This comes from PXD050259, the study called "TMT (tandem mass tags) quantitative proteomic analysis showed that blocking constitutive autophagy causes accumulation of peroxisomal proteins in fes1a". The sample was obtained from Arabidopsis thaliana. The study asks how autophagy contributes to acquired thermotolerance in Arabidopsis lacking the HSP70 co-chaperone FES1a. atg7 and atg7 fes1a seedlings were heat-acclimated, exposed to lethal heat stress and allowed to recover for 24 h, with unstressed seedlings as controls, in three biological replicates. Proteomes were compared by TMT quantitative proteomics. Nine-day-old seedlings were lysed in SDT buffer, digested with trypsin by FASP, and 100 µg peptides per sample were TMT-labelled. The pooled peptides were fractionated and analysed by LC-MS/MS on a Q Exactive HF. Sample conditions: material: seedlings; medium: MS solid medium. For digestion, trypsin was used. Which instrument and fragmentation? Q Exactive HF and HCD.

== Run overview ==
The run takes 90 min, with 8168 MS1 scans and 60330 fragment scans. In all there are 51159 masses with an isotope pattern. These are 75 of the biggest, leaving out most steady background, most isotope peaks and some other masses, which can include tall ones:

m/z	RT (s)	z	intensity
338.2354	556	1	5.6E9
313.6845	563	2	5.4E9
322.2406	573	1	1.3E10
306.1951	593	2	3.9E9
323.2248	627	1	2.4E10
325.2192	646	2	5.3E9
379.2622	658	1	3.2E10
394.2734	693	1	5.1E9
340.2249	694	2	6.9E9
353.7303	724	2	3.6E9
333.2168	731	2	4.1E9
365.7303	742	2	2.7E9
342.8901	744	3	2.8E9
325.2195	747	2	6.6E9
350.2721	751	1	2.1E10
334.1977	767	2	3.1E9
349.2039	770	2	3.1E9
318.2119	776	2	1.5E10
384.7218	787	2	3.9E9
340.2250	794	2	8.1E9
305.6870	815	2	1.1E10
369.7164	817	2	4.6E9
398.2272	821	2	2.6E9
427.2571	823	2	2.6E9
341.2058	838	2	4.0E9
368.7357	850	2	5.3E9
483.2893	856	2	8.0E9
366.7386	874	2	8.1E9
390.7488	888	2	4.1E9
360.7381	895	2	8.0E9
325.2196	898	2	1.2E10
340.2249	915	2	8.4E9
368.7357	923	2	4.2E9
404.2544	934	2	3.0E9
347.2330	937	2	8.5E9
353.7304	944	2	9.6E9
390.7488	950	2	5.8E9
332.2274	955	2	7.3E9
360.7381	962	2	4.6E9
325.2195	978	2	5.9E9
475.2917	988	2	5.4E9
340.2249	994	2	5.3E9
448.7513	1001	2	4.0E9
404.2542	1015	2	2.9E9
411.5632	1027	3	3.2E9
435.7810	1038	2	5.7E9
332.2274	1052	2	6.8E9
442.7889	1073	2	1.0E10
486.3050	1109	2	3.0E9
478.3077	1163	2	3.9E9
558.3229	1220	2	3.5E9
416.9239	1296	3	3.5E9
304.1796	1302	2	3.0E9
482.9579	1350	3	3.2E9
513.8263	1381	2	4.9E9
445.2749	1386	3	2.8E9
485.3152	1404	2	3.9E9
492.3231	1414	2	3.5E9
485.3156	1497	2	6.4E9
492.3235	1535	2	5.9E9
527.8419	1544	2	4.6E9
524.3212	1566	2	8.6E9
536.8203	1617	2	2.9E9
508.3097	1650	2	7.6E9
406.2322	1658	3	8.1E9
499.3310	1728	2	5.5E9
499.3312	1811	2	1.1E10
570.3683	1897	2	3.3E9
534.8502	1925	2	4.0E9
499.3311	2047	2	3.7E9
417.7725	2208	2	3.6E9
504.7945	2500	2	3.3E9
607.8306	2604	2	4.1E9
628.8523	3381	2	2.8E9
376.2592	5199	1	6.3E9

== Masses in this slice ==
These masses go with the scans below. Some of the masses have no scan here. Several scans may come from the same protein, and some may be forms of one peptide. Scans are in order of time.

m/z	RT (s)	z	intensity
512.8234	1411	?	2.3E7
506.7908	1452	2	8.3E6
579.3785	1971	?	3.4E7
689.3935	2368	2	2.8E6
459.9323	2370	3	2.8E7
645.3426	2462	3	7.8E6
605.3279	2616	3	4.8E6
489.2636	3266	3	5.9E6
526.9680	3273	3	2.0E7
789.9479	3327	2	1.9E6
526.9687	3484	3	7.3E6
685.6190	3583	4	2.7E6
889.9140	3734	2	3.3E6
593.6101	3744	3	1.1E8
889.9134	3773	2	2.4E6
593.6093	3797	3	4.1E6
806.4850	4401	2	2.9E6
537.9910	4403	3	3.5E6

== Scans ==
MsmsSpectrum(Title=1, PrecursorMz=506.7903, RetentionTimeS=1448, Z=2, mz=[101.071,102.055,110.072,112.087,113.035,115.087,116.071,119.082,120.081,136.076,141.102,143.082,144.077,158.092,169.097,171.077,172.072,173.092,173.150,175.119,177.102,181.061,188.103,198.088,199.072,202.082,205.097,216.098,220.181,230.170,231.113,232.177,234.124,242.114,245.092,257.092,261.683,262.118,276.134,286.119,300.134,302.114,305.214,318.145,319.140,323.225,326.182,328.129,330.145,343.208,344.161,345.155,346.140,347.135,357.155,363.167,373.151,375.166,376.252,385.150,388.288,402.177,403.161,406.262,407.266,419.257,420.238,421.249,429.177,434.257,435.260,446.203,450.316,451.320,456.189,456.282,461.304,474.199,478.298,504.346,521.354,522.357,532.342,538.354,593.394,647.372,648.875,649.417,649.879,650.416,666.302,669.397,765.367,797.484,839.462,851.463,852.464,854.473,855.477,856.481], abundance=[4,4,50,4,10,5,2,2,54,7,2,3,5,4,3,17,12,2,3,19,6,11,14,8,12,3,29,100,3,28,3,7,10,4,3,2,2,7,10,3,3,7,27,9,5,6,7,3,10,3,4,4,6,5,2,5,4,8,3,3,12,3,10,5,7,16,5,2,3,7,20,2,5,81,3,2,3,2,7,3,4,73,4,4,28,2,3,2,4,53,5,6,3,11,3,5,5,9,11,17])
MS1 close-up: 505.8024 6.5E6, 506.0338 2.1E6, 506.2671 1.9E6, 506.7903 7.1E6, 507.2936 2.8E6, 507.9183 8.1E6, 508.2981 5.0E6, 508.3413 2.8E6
Peak assignments:
int. AA-CO 115.087
imm F 120.081
int. AA 143.082
int. FG-CO 177.102
a2+ 188.103
b2-H2O+ 198.088
b2-NH3+ 199.072
int. FG 205.097
b2+ 216.098
int. NF-CO 234.124
int. NF 262.118
int. FGA 276.134
cleaved tag 305.214
int. NFG 319.140
b3-H2O+ 345.155
b3-NH3+ 346.140
b3+ 363.167
b4-H2O+ 402.177
b4-NH3+ 403.161
y1+ 451.320
b5-NH3+ 474.199
y2-H2O+ 504.346
y2+ 522.357
y3+ 593.394
y4+ 650.416
y5+ 797.484
Proposed peptide: TNFGAAK[TMTpro] - 98%

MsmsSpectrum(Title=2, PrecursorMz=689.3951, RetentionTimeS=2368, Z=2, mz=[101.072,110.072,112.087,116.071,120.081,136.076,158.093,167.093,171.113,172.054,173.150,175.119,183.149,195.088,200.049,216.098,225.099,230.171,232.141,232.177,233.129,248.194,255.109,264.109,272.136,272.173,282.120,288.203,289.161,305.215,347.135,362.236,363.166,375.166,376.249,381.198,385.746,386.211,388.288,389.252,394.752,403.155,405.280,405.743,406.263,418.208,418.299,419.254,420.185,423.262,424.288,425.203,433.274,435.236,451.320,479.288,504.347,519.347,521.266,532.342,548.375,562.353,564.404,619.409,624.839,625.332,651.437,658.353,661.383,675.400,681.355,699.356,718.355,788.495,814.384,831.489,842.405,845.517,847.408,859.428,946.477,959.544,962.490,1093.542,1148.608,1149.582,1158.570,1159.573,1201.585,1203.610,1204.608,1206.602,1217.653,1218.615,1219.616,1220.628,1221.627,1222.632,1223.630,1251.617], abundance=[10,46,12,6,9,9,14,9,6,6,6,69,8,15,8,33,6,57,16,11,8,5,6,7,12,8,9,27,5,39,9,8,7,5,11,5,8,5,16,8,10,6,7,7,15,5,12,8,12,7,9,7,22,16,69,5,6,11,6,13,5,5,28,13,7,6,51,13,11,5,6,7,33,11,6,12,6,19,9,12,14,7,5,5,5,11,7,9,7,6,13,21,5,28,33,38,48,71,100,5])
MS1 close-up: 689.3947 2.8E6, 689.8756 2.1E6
Peak assignments:
imm H 110.072
imm F 120.081
b2+ 216.098
cleaved tag 305.215
b3+ 363.166
b4+ 420.185
y5++ 423.262
y1+ 451.320
y2+ 564.404
y3+ 651.437
y4+ 788.495
b8+ 814.384
y5+ 845.517
Proposed peptide: TNFGIGHSIK[TMTpro] - 99%

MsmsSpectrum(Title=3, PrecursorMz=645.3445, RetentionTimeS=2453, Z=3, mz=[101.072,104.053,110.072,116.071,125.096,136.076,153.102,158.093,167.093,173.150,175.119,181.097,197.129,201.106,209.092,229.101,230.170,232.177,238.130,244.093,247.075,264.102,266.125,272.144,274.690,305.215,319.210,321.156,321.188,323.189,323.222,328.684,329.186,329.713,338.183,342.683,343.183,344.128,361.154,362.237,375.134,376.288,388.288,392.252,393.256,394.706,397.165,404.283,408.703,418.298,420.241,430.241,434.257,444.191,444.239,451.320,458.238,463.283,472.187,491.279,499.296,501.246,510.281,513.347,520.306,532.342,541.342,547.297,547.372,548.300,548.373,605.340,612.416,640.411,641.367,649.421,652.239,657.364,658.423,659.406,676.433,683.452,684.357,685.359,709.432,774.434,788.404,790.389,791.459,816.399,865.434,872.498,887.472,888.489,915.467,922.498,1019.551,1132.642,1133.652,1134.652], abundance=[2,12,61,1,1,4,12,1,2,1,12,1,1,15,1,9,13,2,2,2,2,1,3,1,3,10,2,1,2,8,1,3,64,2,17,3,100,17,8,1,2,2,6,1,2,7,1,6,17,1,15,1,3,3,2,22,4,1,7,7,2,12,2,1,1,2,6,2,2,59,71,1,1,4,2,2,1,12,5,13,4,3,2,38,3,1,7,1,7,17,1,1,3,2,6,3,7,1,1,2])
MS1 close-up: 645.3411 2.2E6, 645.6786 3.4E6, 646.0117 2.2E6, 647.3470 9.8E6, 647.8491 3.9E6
Peak assignments:
imm Q 101.072
imm M 104.053
imm H 110.072
int. VP 197.129
int. PM-CO 201.106
int. PM 229.101
int. DQ 244.093
int. MD 247.075
int. AGH 266.125
y2++ 274.690
cleaved tag 305.215
b4++ 343.183
int. PMD 344.128
int. MDQ 375.134
int. AGHM 397.165
b5++ 408.703
b1+ 420.241
y1+ 451.320
b6++ 458.238
a2+ 463.283
int. PMDQ 472.187
b2+ 491.279
y6++ 510.281
a3+ 520.306
b3+ 548.300
y2+ 548.373
a4+ 657.364
y3-H2O+ 658.423
y3-NH3+ 659.406
y3+ 676.433
b4+ 685.359
y4-NH3+ 774.434
a5+ 788.404
y4+ 791.459
b5+ 816.399
a6+ 887.472
b6+ 915.467
y5+ 922.498
y6+ 1019.551
Proposed peptide: [TMTpro]-DAGHMVPMDQPK[TMTpro] - 99%

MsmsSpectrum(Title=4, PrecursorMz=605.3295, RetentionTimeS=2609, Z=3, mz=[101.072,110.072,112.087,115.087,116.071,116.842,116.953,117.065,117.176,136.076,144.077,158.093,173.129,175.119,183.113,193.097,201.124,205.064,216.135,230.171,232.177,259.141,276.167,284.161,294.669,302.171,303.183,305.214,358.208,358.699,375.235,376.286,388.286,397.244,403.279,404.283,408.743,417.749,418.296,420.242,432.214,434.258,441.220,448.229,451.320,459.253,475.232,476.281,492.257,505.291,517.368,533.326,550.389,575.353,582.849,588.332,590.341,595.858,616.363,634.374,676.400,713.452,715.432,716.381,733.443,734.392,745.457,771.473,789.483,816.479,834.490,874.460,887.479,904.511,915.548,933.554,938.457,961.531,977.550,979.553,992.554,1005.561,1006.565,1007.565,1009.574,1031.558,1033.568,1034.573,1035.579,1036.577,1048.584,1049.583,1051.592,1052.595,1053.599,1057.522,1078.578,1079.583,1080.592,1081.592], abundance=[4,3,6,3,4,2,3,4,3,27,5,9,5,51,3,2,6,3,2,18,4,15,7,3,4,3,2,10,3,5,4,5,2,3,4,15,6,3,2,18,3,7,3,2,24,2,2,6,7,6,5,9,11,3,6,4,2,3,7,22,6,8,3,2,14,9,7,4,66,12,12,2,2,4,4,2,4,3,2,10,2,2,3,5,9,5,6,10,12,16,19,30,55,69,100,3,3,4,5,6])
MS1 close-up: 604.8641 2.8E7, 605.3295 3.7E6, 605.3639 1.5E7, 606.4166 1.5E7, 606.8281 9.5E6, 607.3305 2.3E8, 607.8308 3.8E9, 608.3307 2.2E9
Peak assignments:
imm Q 101.072
imm Y 136.076
cleaved tag 305.214
b1+ 434.258
y1+ 451.320
b2+ 505.291
y2+ 550.389
b3-H2O+ 588.332
y3+ 713.452
b6-CH4SO+ 874.460
b6+ 938.457
Proposed peptide: [TMTpro]-EATQM[Oxidation]GYYVK[TMTpro] - 90%

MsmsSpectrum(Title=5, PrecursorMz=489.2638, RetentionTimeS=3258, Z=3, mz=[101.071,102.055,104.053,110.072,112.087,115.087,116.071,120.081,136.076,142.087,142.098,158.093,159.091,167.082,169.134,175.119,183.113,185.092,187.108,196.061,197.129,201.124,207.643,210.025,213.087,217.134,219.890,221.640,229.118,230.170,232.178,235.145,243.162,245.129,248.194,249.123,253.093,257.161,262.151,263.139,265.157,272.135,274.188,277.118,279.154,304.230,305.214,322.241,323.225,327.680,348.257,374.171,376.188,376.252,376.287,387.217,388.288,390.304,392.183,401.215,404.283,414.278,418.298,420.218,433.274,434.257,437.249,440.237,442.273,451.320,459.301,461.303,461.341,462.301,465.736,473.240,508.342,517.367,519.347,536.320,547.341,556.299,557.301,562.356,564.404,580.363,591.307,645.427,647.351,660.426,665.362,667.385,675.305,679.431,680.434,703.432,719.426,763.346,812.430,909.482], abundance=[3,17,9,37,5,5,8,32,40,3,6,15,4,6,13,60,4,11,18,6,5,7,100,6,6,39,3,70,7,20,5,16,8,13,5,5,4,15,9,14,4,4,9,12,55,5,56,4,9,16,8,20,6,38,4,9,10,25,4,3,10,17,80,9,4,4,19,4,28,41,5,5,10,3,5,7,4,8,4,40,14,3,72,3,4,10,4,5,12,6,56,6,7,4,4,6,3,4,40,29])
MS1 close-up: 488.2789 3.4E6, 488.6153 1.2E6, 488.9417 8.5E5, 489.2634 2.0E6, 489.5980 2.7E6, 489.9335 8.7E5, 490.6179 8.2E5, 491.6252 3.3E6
Peak assignments:
imm E 102.055
imm H 110.072
imm R-NH3 112.087
imm F 120.081
imm Y 136.076
y1-NH3+ 158.093
y1+ 175.119
int. DP-CO 185.092
int. EV-CO 201.124
int. DP 213.087
int. PF-CO 217.134
b1++ 221.640
int. EV 229.118
int. VY-CO 235.145
int. PF 245.129
int. FE-CO 249.123
y2-NH3+ 257.161
int. VY 263.139
y2+ 274.188
int. FE 277.118
b2++ 279.154
cleaved tag 305.214
b3++ 327.680
int. PFE 374.171
int. FEV 376.188
int. EVY 392.183
b4++ 401.215
a1+ 414.278
y3+ 437.249
b1+ 442.273
b5++ 465.736
int. PFEV 473.240
y4+ 536.320
b2+ 557.301
y5-H2O+ 647.351
y5+ 665.362
y6+ 812.430
y7+ 909.482
Proposed peptide: [TMTpro]-HDPFEVYVR - 99%

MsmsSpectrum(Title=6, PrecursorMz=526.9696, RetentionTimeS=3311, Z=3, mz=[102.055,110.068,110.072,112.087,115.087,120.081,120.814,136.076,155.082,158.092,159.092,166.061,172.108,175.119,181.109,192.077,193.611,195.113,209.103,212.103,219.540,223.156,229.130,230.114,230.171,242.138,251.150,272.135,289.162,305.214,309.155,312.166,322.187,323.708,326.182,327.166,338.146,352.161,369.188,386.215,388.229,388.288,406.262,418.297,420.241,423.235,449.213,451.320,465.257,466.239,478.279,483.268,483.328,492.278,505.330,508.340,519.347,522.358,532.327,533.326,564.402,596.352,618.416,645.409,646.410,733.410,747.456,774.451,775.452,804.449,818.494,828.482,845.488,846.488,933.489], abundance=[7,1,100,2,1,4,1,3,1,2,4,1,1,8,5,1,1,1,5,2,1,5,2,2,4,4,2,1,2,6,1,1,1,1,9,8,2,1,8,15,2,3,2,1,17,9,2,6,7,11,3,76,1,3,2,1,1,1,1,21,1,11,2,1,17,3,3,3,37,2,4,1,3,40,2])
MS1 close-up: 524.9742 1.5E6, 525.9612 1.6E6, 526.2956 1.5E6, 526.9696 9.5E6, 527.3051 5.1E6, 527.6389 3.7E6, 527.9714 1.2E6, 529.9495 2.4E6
Peak assignments:
imm E 102.055
imm H 110.072
imm R-NH3 112.087
int. PG 155.082
y1-NH3+ 158.092
y1+ 175.119
int. AH-CO 181.109
y4++ 193.611
int. PP 195.113
int. AH 209.103
int. PGG 212.103
int. HI-CO 223.156
y5++ 242.138
int. HI 251.150
y3-NH3+ 272.135
y3+ 289.162
cleaved tag 305.214
int. PPGG 309.155
int. AHI 322.187
int. EAH 338.146
y4-NH3+ 369.188
y4+ 386.215
b1+ 420.241
y5-NH3+ 466.239
y5+ 483.268
b6++ 492.278
a2+ 505.330
b2+ 533.326
y6+ 596.352
a3+ 618.416
b3+ 646.410
y7+ 733.410
a4+ 747.456
b4+ 775.452
y8+ 804.449
a5+ 818.494
b5-H2O+ 828.482
b5+ 846.488
y9+ 933.489
Proposed peptide: [TMTpro]-DLLEAHIPPGGR - 99%

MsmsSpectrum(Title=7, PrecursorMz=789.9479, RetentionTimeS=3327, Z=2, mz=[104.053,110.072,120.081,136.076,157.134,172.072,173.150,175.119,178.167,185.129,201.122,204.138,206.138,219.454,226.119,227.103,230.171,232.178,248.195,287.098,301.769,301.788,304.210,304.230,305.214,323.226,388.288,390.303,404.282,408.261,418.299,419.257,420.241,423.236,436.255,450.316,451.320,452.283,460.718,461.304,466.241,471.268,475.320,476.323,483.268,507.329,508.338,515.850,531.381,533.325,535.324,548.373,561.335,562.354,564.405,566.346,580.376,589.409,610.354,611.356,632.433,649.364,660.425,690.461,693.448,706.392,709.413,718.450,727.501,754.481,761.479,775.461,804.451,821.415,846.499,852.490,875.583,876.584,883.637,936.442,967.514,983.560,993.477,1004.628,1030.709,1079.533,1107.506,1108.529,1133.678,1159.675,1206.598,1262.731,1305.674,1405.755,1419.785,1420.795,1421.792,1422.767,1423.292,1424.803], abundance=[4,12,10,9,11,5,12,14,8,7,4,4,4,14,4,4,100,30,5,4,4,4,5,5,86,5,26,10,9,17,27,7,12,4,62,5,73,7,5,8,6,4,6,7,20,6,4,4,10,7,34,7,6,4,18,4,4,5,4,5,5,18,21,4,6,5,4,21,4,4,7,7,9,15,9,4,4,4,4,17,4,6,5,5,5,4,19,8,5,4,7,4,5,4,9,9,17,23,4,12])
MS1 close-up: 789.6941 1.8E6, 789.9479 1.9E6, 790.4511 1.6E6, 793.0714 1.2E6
The same neutral mass as scan 6, at another charge and at about the same time. Recurring here: that scan's b1+, b2+, b4+, b5+, y1+, y5+ and y8+.
Peak assignments:
imm H 110.072
y1+ 175.119
cleaved tag 305.214
b1+ 420.241
y5-NH3+ 466.241
y5+ 483.268
b2+ 533.325
b4+ 775.461
y8+ 804.451
b5+ 846.499
b6+ 983.560
y11+ 1159.675
Proposed peptide: [TMTpro]-DLLEAHIPPGGR - 90%

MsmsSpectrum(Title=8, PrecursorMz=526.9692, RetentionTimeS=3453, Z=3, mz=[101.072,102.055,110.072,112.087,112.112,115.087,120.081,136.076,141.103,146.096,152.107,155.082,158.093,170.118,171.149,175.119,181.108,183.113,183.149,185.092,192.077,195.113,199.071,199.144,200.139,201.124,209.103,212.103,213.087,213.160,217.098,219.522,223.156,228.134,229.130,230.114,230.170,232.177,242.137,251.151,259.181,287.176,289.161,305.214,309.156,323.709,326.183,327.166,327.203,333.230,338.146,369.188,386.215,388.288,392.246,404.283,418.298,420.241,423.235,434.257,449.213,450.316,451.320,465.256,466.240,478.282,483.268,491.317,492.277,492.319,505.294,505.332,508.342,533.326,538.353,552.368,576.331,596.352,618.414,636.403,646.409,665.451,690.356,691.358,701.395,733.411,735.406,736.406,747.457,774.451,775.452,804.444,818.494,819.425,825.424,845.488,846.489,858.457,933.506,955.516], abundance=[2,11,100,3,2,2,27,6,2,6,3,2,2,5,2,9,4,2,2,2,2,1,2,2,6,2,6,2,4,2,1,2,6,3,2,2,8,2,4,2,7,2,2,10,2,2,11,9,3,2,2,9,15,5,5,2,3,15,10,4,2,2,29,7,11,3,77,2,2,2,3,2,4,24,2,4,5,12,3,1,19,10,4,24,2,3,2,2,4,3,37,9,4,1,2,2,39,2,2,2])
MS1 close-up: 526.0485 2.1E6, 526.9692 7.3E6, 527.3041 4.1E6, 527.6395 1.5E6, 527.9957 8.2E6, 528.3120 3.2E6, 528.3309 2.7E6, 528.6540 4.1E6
The same precursor as scan 6, but 2 min later. The peaks in common include that scan's y1+, y3+, y4+, y5+, y5++, y6+, y7+ and y8+.
Peak assignments:
imm E 102.055
imm H 110.072
imm R-NH3 112.087
int. PG 155.082
y1-NH3+ 158.093
y1+ 175.119
int. AH-CO 181.108
int. PP 195.113
int. AH 209.103
int. PGG 212.103
int. HI-CO 223.156
y5++ 242.137
int. HI 251.151
y3+ 289.161
cleaved tag 305.214
int. PPGG 309.156
int. EAH 338.146
y4-NH3+ 369.188
y4+ 386.215
a1+ 392.246
b1+ 420.241
y5-NH3+ 466.240
y5+ 483.268
b6++ 492.277
a2+ 505.332
b2+ 533.326
y6+ 596.352
a3+ 618.414
b3+ 646.409
y7+ 733.411
a4+ 747.457
b4+ 775.452
y8+ 804.444
a5+ 818.494
b5+ 846.489
Proposed peptide: [TMTpro]-DLLEAHIPPGGR - 99%

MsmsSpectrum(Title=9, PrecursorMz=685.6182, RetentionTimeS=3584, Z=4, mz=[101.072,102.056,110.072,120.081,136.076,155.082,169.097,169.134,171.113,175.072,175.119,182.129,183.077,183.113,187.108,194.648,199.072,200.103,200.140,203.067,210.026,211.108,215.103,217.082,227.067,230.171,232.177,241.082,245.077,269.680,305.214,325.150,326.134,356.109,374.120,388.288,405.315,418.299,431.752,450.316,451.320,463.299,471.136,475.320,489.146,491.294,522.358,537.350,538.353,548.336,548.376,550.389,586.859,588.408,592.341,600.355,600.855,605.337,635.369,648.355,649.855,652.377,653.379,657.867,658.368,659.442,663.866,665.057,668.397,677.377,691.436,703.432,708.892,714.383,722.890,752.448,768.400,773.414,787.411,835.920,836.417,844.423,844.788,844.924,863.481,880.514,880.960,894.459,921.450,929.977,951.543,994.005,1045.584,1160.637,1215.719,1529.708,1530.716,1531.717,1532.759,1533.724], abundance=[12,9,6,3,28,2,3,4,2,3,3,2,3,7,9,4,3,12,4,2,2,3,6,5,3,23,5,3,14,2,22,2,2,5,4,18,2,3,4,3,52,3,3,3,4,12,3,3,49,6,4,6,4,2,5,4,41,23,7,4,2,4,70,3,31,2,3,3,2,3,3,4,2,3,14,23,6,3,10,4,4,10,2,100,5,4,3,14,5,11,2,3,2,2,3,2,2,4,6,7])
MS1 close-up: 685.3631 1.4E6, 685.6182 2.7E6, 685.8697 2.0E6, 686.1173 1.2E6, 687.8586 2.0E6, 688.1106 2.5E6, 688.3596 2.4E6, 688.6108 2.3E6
Peak assignments:
imm Q 101.072
imm E 102.056
imm Y 136.076
int. VA 171.113
int. DS-CO 175.072
int. DV-CO 187.108
int. AQ 200.103
int. DS 203.067
int. DV 215.103
int. DE-CO 217.082
int. DE-H2O 227.067
int. DE 245.077
y2++ 269.680
cleaved tag 305.214
int. DEE-H2O 356.109
int. DEE 374.120
y5-H2O++ 431.752
y1+ 451.320
a1+ 463.299
int. DEED 489.146
b1+ 491.294
y2+ 538.353
int. K[TMTpro]D 548.336
b4-NH3++ 592.341
b4++ 600.855
b2+ 605.337
y3-H2O+ 635.369
b5-NH3++ 649.855
y3+ 653.379
b5++ 658.368
int. K[TMTpro]DE 677.377
b6-NH3++ 714.383
b6++ 722.890
y4+ 752.448
b3+ 768.400
b7++ 787.411
b8-H2O++ 835.920
b8-NH3++ 836.417
b8++ 844.924
y5-NH3+ 863.481
y5+ 880.514
b9++ 894.459
b10++ 929.977
y6+ 951.543
b11++ 994.005
Proposed peptide: [TMTpro]-WNYK[TMTpro]DEEDVAQVDSK[TMTpro] at M+1 - 99%

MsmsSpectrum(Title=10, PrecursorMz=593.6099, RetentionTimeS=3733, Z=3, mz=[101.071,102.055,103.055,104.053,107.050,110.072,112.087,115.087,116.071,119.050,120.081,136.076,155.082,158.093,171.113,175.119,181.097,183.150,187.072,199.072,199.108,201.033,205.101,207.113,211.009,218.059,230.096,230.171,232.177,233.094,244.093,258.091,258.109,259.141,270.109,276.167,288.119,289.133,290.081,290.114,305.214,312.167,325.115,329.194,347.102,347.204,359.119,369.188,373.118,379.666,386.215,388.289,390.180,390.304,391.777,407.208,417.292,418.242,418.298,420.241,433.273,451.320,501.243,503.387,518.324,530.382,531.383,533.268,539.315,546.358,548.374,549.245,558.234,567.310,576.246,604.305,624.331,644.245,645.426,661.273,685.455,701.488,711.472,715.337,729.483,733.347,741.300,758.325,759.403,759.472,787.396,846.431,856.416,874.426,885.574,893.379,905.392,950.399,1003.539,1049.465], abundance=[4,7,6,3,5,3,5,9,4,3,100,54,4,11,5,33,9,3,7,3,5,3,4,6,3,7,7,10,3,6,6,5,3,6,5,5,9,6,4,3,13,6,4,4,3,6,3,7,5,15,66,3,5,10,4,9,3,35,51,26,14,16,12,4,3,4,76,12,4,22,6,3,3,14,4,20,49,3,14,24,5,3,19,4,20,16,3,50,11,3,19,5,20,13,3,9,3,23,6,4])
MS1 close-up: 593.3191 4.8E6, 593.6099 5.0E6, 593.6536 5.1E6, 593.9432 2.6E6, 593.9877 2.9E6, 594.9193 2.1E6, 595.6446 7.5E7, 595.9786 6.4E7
Peak assignments:
imm R-NH3 112.087
imm F 120.081
imm Y 136.076
int. GP 155.082
y1-NH3+ 158.093
y1+ 175.119
int. PC[Carbamidomethyl]-CO 230.096
int. PC[Carbamidomethyl] 258.091
int. DGP 270.109
cleaved tag 305.214
y3-NH3+ 312.167
y3+ 329.194
y4-NH3+ 369.188
int. PC[Carbamidomethyl]D 373.118
y7++ 379.666
y4+ 386.215
b1+ 420.241
y5+ 501.243
a2+ 539.315
b2+ 567.310
b3+ 624.331
y6-NH3+ 644.245
y6+ 661.273
y7-NH3+ 741.300
y7+ 758.325
a4+ 759.403
b4+ 787.396
a5+ 846.431
b5-H2O+ 856.416
b5+ 874.426
y8+ 905.392
Proposed peptide: [TMTpro]-DFGYSFPC[Carbamidomethyl]DGPGR - 99%
Probable co-eluting peptide: [TMTpro]-LLPTVGC[Carbamidomethyl]EADAATR (3+, m/z 593.32): y2+ 276.167, y3+ 347.204, y4+ 418.242, b2+ 531.383, y5+ 533.268, y6+ 604.305, b4+ 729.483, y7+ 733.347, b6+ 885.574, y8+ 893.379, y9+ 950.399, y10+ 1049.465

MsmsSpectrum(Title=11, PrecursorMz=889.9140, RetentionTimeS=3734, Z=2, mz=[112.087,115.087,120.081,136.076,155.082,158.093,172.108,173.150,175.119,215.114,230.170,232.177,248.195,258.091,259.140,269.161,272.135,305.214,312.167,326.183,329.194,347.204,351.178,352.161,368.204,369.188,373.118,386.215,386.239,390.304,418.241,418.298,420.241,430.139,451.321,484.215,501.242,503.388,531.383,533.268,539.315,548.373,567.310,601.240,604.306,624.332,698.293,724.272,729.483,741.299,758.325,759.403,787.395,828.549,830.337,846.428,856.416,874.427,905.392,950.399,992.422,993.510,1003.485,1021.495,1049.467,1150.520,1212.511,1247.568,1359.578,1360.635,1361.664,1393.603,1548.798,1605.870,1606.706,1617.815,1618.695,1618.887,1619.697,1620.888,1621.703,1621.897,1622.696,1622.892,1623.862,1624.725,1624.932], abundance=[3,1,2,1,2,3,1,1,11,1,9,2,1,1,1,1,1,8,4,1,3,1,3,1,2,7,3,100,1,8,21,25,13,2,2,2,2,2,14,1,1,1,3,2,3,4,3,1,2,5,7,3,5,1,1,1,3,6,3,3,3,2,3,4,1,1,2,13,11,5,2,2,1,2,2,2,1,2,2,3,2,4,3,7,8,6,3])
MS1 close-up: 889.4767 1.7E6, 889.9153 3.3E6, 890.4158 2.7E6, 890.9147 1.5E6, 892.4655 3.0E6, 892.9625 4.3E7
The same neutral mass as scan 10, at another charge and at about the same time. Recurring here: that scan's b4+, b5+, y1+, y3+, y4+, y5+, y7+ and y8+.
Peak assignments:
imm R-NH3 112.087
imm F 120.081
imm Y 136.076
int. GP 155.082
y1-NH3+ 158.093
y1+ 175.119
y2-NH3+ 215.114
int. PC[Carbamidomethyl] 258.091
cleaved tag 305.214
y3-NH3+ 312.167
y3+ 329.194
y4-H2O+ 368.204
y4-NH3+ 369.188
int. PC[Carbamidomethyl]D 373.118
y4+ 386.215
b1+ 420.241
int. PC[Carbamidomethyl]DG 430.139
y5-NH3+ 484.215
y5+ 501.242
a2+ 539.315
b2+ 567.310
b3+ 624.332
y7-NH3+ 741.299
y7+ 758.325
a4+ 759.403
b4+ 787.395
a5+ 846.428
b5-H2O+ 856.416
b5+ 874.427
y8+ 905.392
y9+ 992.422
b6-H2O+ 1003.485
b6+ 1021.495
y11+ 1212.511
y12+ 1359.578
b9+ 1393.603
Proposed peptide: [TMTpro]-DFGYSFPC[Carbamidomethyl]DGPGR - 99%

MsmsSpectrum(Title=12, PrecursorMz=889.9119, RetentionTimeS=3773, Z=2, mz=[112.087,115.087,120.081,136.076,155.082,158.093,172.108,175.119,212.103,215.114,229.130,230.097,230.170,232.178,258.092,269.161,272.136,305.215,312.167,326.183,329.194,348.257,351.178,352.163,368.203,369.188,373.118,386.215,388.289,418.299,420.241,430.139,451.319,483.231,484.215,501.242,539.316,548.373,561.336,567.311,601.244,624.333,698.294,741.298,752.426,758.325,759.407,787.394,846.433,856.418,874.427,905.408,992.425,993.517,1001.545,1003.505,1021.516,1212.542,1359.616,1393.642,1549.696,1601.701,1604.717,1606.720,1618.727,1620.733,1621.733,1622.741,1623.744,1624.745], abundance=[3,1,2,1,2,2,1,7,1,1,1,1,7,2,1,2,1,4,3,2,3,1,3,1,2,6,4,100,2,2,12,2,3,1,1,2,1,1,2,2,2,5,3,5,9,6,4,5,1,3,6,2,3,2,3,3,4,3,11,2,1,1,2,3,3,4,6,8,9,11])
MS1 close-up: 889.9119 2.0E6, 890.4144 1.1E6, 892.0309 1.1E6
Same neutral mass as scan 10, at another charge. The peaks in common include scan 10's b3+, b4+, b5+, y1+, y3+, y4+, y5+ and y7+.
Peak assignments:
imm R-NH3 112.087
imm F 120.081
imm Y 136.076
int. GP 155.082
y1-NH3+ 158.093
y1+ 175.119
int. GPG 212.103
y2-NH3+ 215.114
int. PC[Carbamidomethyl]-CO 230.097
int. PC[Carbamidomethyl] 258.092
cleaved tag 305.215
y3-NH3+ 312.167
y3+ 329.194
y4-H2O+ 368.203
y4-NH3+ 369.188
int. PC[Carbamidomethyl]D 373.118
y4+ 386.215
b1+ 420.241
int. PC[Carbamidomethyl]DG 430.139
y5-H2O+ 483.231
y5-NH3+ 484.215
y5+ 501.242
a2+ 539.316
b2+ 567.311
b3+ 624.333
y7-NH3+ 741.298
y7+ 758.325
b4+ 787.394
a5+ 846.433
b5-H2O+ 856.418
b5+ 874.427
y9+ 992.425
Proposed peptide: [TMTpro]-DFGYSFPC[Carbamidomethyl]DGPGR - 99%

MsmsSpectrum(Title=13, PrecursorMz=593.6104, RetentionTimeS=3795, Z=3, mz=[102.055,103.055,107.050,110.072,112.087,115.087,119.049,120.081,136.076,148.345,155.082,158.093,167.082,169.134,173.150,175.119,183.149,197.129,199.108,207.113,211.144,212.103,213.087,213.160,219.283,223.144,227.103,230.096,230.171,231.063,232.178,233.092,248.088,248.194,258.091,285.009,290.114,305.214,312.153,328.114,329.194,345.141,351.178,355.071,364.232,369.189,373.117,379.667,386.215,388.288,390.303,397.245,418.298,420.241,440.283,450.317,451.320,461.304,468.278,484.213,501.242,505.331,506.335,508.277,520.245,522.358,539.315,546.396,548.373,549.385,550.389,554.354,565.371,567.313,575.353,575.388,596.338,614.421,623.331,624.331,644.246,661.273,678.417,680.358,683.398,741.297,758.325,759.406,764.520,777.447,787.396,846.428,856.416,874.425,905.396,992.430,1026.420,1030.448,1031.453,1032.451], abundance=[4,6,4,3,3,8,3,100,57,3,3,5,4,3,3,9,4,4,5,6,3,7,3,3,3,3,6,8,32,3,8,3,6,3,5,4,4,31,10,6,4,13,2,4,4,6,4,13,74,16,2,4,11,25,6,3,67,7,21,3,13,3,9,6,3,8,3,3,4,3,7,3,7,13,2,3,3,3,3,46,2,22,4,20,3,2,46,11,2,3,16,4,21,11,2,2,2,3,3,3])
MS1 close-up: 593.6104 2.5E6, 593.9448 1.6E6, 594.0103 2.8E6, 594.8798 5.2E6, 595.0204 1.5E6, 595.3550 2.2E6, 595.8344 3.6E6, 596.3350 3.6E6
Same neutral mass as scan 12, at another charge and at about the same time. Recurring here: scan 12's b4+, b5+, y1+, y3+, y4+, y5+, y7+ and y9+.
Peak assignments:
imm R-NH3 112.087
imm F 120.081
imm Y 136.076
int. GP 155.082
y1-NH3+ 158.093
y1+ 175.119
int. GPG 212.103
int. PC[Carbamidomethyl]-CO 230.096
int. PC[Carbamidomethyl] 258.091
cleaved tag 305.214
y3+ 329.194
y4-NH3+ 369.189
int. PC[Carbamidomethyl]D 373.117
y7++ 379.667
y4+ 386.215
b1+ 420.241
y5-NH3+ 484.213
y5+ 501.242
a2+ 539.315
b2+ 567.313
a3+ 596.338
b3+ 624.331
y6-NH3+ 644.246
y6+ 661.273
y7-NH3+ 741.297
y7+ 758.325
a4+ 759.406
b4+ 787.396
a5+ 846.428
b5-H2O+ 856.416
b5+ 874.425
y8+ 905.396
y9+ 992.430
Proposed peptide: [TMTpro]-DFGYSFPC[Carbamidomethyl]DGPGR - 99%

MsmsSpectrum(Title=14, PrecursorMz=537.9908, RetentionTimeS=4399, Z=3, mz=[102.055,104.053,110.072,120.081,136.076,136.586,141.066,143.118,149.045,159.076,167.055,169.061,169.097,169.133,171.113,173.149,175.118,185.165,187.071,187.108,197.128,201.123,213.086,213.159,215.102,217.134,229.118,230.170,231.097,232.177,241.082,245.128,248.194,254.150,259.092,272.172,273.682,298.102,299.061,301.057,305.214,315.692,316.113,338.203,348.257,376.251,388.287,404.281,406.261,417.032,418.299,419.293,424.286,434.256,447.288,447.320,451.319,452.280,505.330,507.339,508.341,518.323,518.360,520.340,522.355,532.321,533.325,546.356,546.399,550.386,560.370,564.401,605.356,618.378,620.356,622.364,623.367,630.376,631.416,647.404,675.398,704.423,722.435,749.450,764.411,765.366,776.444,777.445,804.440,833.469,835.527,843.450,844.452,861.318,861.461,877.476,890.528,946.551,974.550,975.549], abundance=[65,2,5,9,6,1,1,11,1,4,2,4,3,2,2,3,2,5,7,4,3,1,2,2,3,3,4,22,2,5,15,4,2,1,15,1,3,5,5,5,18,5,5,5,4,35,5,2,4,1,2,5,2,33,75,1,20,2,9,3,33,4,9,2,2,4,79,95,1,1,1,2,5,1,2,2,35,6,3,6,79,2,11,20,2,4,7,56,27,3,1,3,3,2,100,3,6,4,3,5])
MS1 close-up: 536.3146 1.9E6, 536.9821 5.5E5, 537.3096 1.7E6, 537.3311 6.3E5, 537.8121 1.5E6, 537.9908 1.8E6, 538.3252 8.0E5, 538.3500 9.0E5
Peak assignments:
imm E 102.055
imm F 120.081
cleaved tag 305.214
a1+ 406.261
b1+ 434.256
y1+ 451.319
a2+ 505.330
y2+ 508.341
b2+ 533.325
y3-H2O+ 605.356
y3+ 623.367
b3+ 630.376
y4-H2O+ 704.423
y4+ 722.435
a4+ 749.450
b4+ 777.445
y5+ 835.527
b5+ 890.528
Proposed peptide: [TMTpro]-EVPFIVDGK[TMTpro] - 99%

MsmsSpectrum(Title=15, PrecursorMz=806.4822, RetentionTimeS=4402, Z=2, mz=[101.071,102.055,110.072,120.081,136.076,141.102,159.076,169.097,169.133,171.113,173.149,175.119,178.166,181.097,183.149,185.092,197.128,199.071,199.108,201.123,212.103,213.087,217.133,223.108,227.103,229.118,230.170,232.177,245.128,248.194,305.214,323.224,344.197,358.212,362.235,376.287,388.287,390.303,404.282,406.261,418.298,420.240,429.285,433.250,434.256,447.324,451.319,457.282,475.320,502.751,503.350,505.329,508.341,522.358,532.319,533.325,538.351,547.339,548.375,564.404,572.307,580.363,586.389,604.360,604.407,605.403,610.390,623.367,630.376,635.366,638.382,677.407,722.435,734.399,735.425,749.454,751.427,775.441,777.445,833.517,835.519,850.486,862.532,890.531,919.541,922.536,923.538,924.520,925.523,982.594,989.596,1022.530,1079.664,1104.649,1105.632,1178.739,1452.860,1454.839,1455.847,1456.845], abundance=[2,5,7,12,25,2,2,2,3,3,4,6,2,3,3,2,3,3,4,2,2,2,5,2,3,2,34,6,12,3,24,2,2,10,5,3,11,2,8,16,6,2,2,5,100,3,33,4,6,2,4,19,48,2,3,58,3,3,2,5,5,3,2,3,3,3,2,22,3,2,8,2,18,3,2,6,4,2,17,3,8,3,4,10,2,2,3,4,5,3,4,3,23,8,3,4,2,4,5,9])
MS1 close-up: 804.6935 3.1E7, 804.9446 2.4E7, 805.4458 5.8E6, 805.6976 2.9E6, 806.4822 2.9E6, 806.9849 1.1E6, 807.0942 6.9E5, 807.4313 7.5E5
The same neutral mass as scan 14, in a different charge state and at about the same time. Recurring here: that scan's b3+, b4+, b5+, y1+, y2+, y3+, y4+ and y5+.
Peak assignments:
imm E 102.055
imm F 120.081
int. VP-CO 169.133
int. VP 197.128
int. PF-CO 217.133
int. PF 245.128
cleaved tag 305.214
int. VPF 344.197
int. PFI 358.212
a1+ 406.261
b1+ 434.256
y1+ 451.319
int. VPFI 457.282
a2+ 505.329
y2+ 508.341
b2+ 533.325
int. PFIVD 572.307
y3+ 623.367
b3+ 630.376
y4+ 722.435
a4+ 749.454
b4+ 777.445
y5+ 835.519
a5+ 862.532
b5+ 890.531
y6+ 982.594
b6+ 989.596
Proposed peptide: [TMTpro]-EVPFIVDGK[TMTpro] - 99%

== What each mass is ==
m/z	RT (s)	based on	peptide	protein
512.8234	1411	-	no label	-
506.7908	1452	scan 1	TNFGAAK[TMTpro]	SCPL49
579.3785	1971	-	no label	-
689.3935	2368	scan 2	TNFGIGHSIK[TMTpro]	psaB
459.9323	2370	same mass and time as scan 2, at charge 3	TNFGIGHSIK[TMTpro]	psaB
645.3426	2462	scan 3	[TMTpro]-DAGHMVPMDQPK[TMTpro]	SCPL49 (or a close relative)
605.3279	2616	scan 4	[TMTpro]-EATQM[Oxidation]GYYVK[TMTpro]	PSL5
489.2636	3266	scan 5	[TMTpro]-HDPFEVYVR	PSL5
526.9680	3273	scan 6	[TMTpro]-DLLEAHIPPGGR	psaB
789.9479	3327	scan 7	[TMTpro]-DLLEAHIPPGGR	psaB
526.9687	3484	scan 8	[TMTpro]-DLLEAHIPPGGR	psaB
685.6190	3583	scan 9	[TMTpro]-WNYK[TMTpro]DEEDVAQVDSK[TMTpro] at M+1	PSL5
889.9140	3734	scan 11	[TMTpro]-DFGYSFPC[Carbamidomethyl]DGPGR	psaB
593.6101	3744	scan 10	[TMTpro]-DFGYSFPC[Carbamidomethyl]DGPGR	psaB
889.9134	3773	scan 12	[TMTpro]-DFGYSFPC[Carbamidomethyl]DGPGR	psaB
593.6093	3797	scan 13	[TMTpro]-DFGYSFPC[Carbamidomethyl]DGPGR	psaB
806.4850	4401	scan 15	[TMTpro]-EVPFIVDGK[TMTpro]	SCPL49
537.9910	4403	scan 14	[TMTpro]-EVPFIVDGK[TMTpro]	SCPL49

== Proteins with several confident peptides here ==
- Scans 1, 3, 14 and 15: 3 peptides of Serine carboxypeptidase-like 49 (SCPL49, P32826). These scans cover residues 438-453 and 471-482 of its 516 residues. 1 of the peptides could also come from a close relative.
- Scans 2, 6, 7, 8, 10, 11, 12 and 13: 3 peptides of Photosystem I P700 chlorophyll a apoprotein A2 (psaB, P56767). These scans cover residues 293-314 and 552-564 of its 734 residues.
- Scans 4, 5 and 9: 3 peptides of Probable glucan 1,3-alpha-glucosidase (PSL5, Q9FN05). These scans cover residues 156-164, 371-385 and 452-461 of its 921 residues.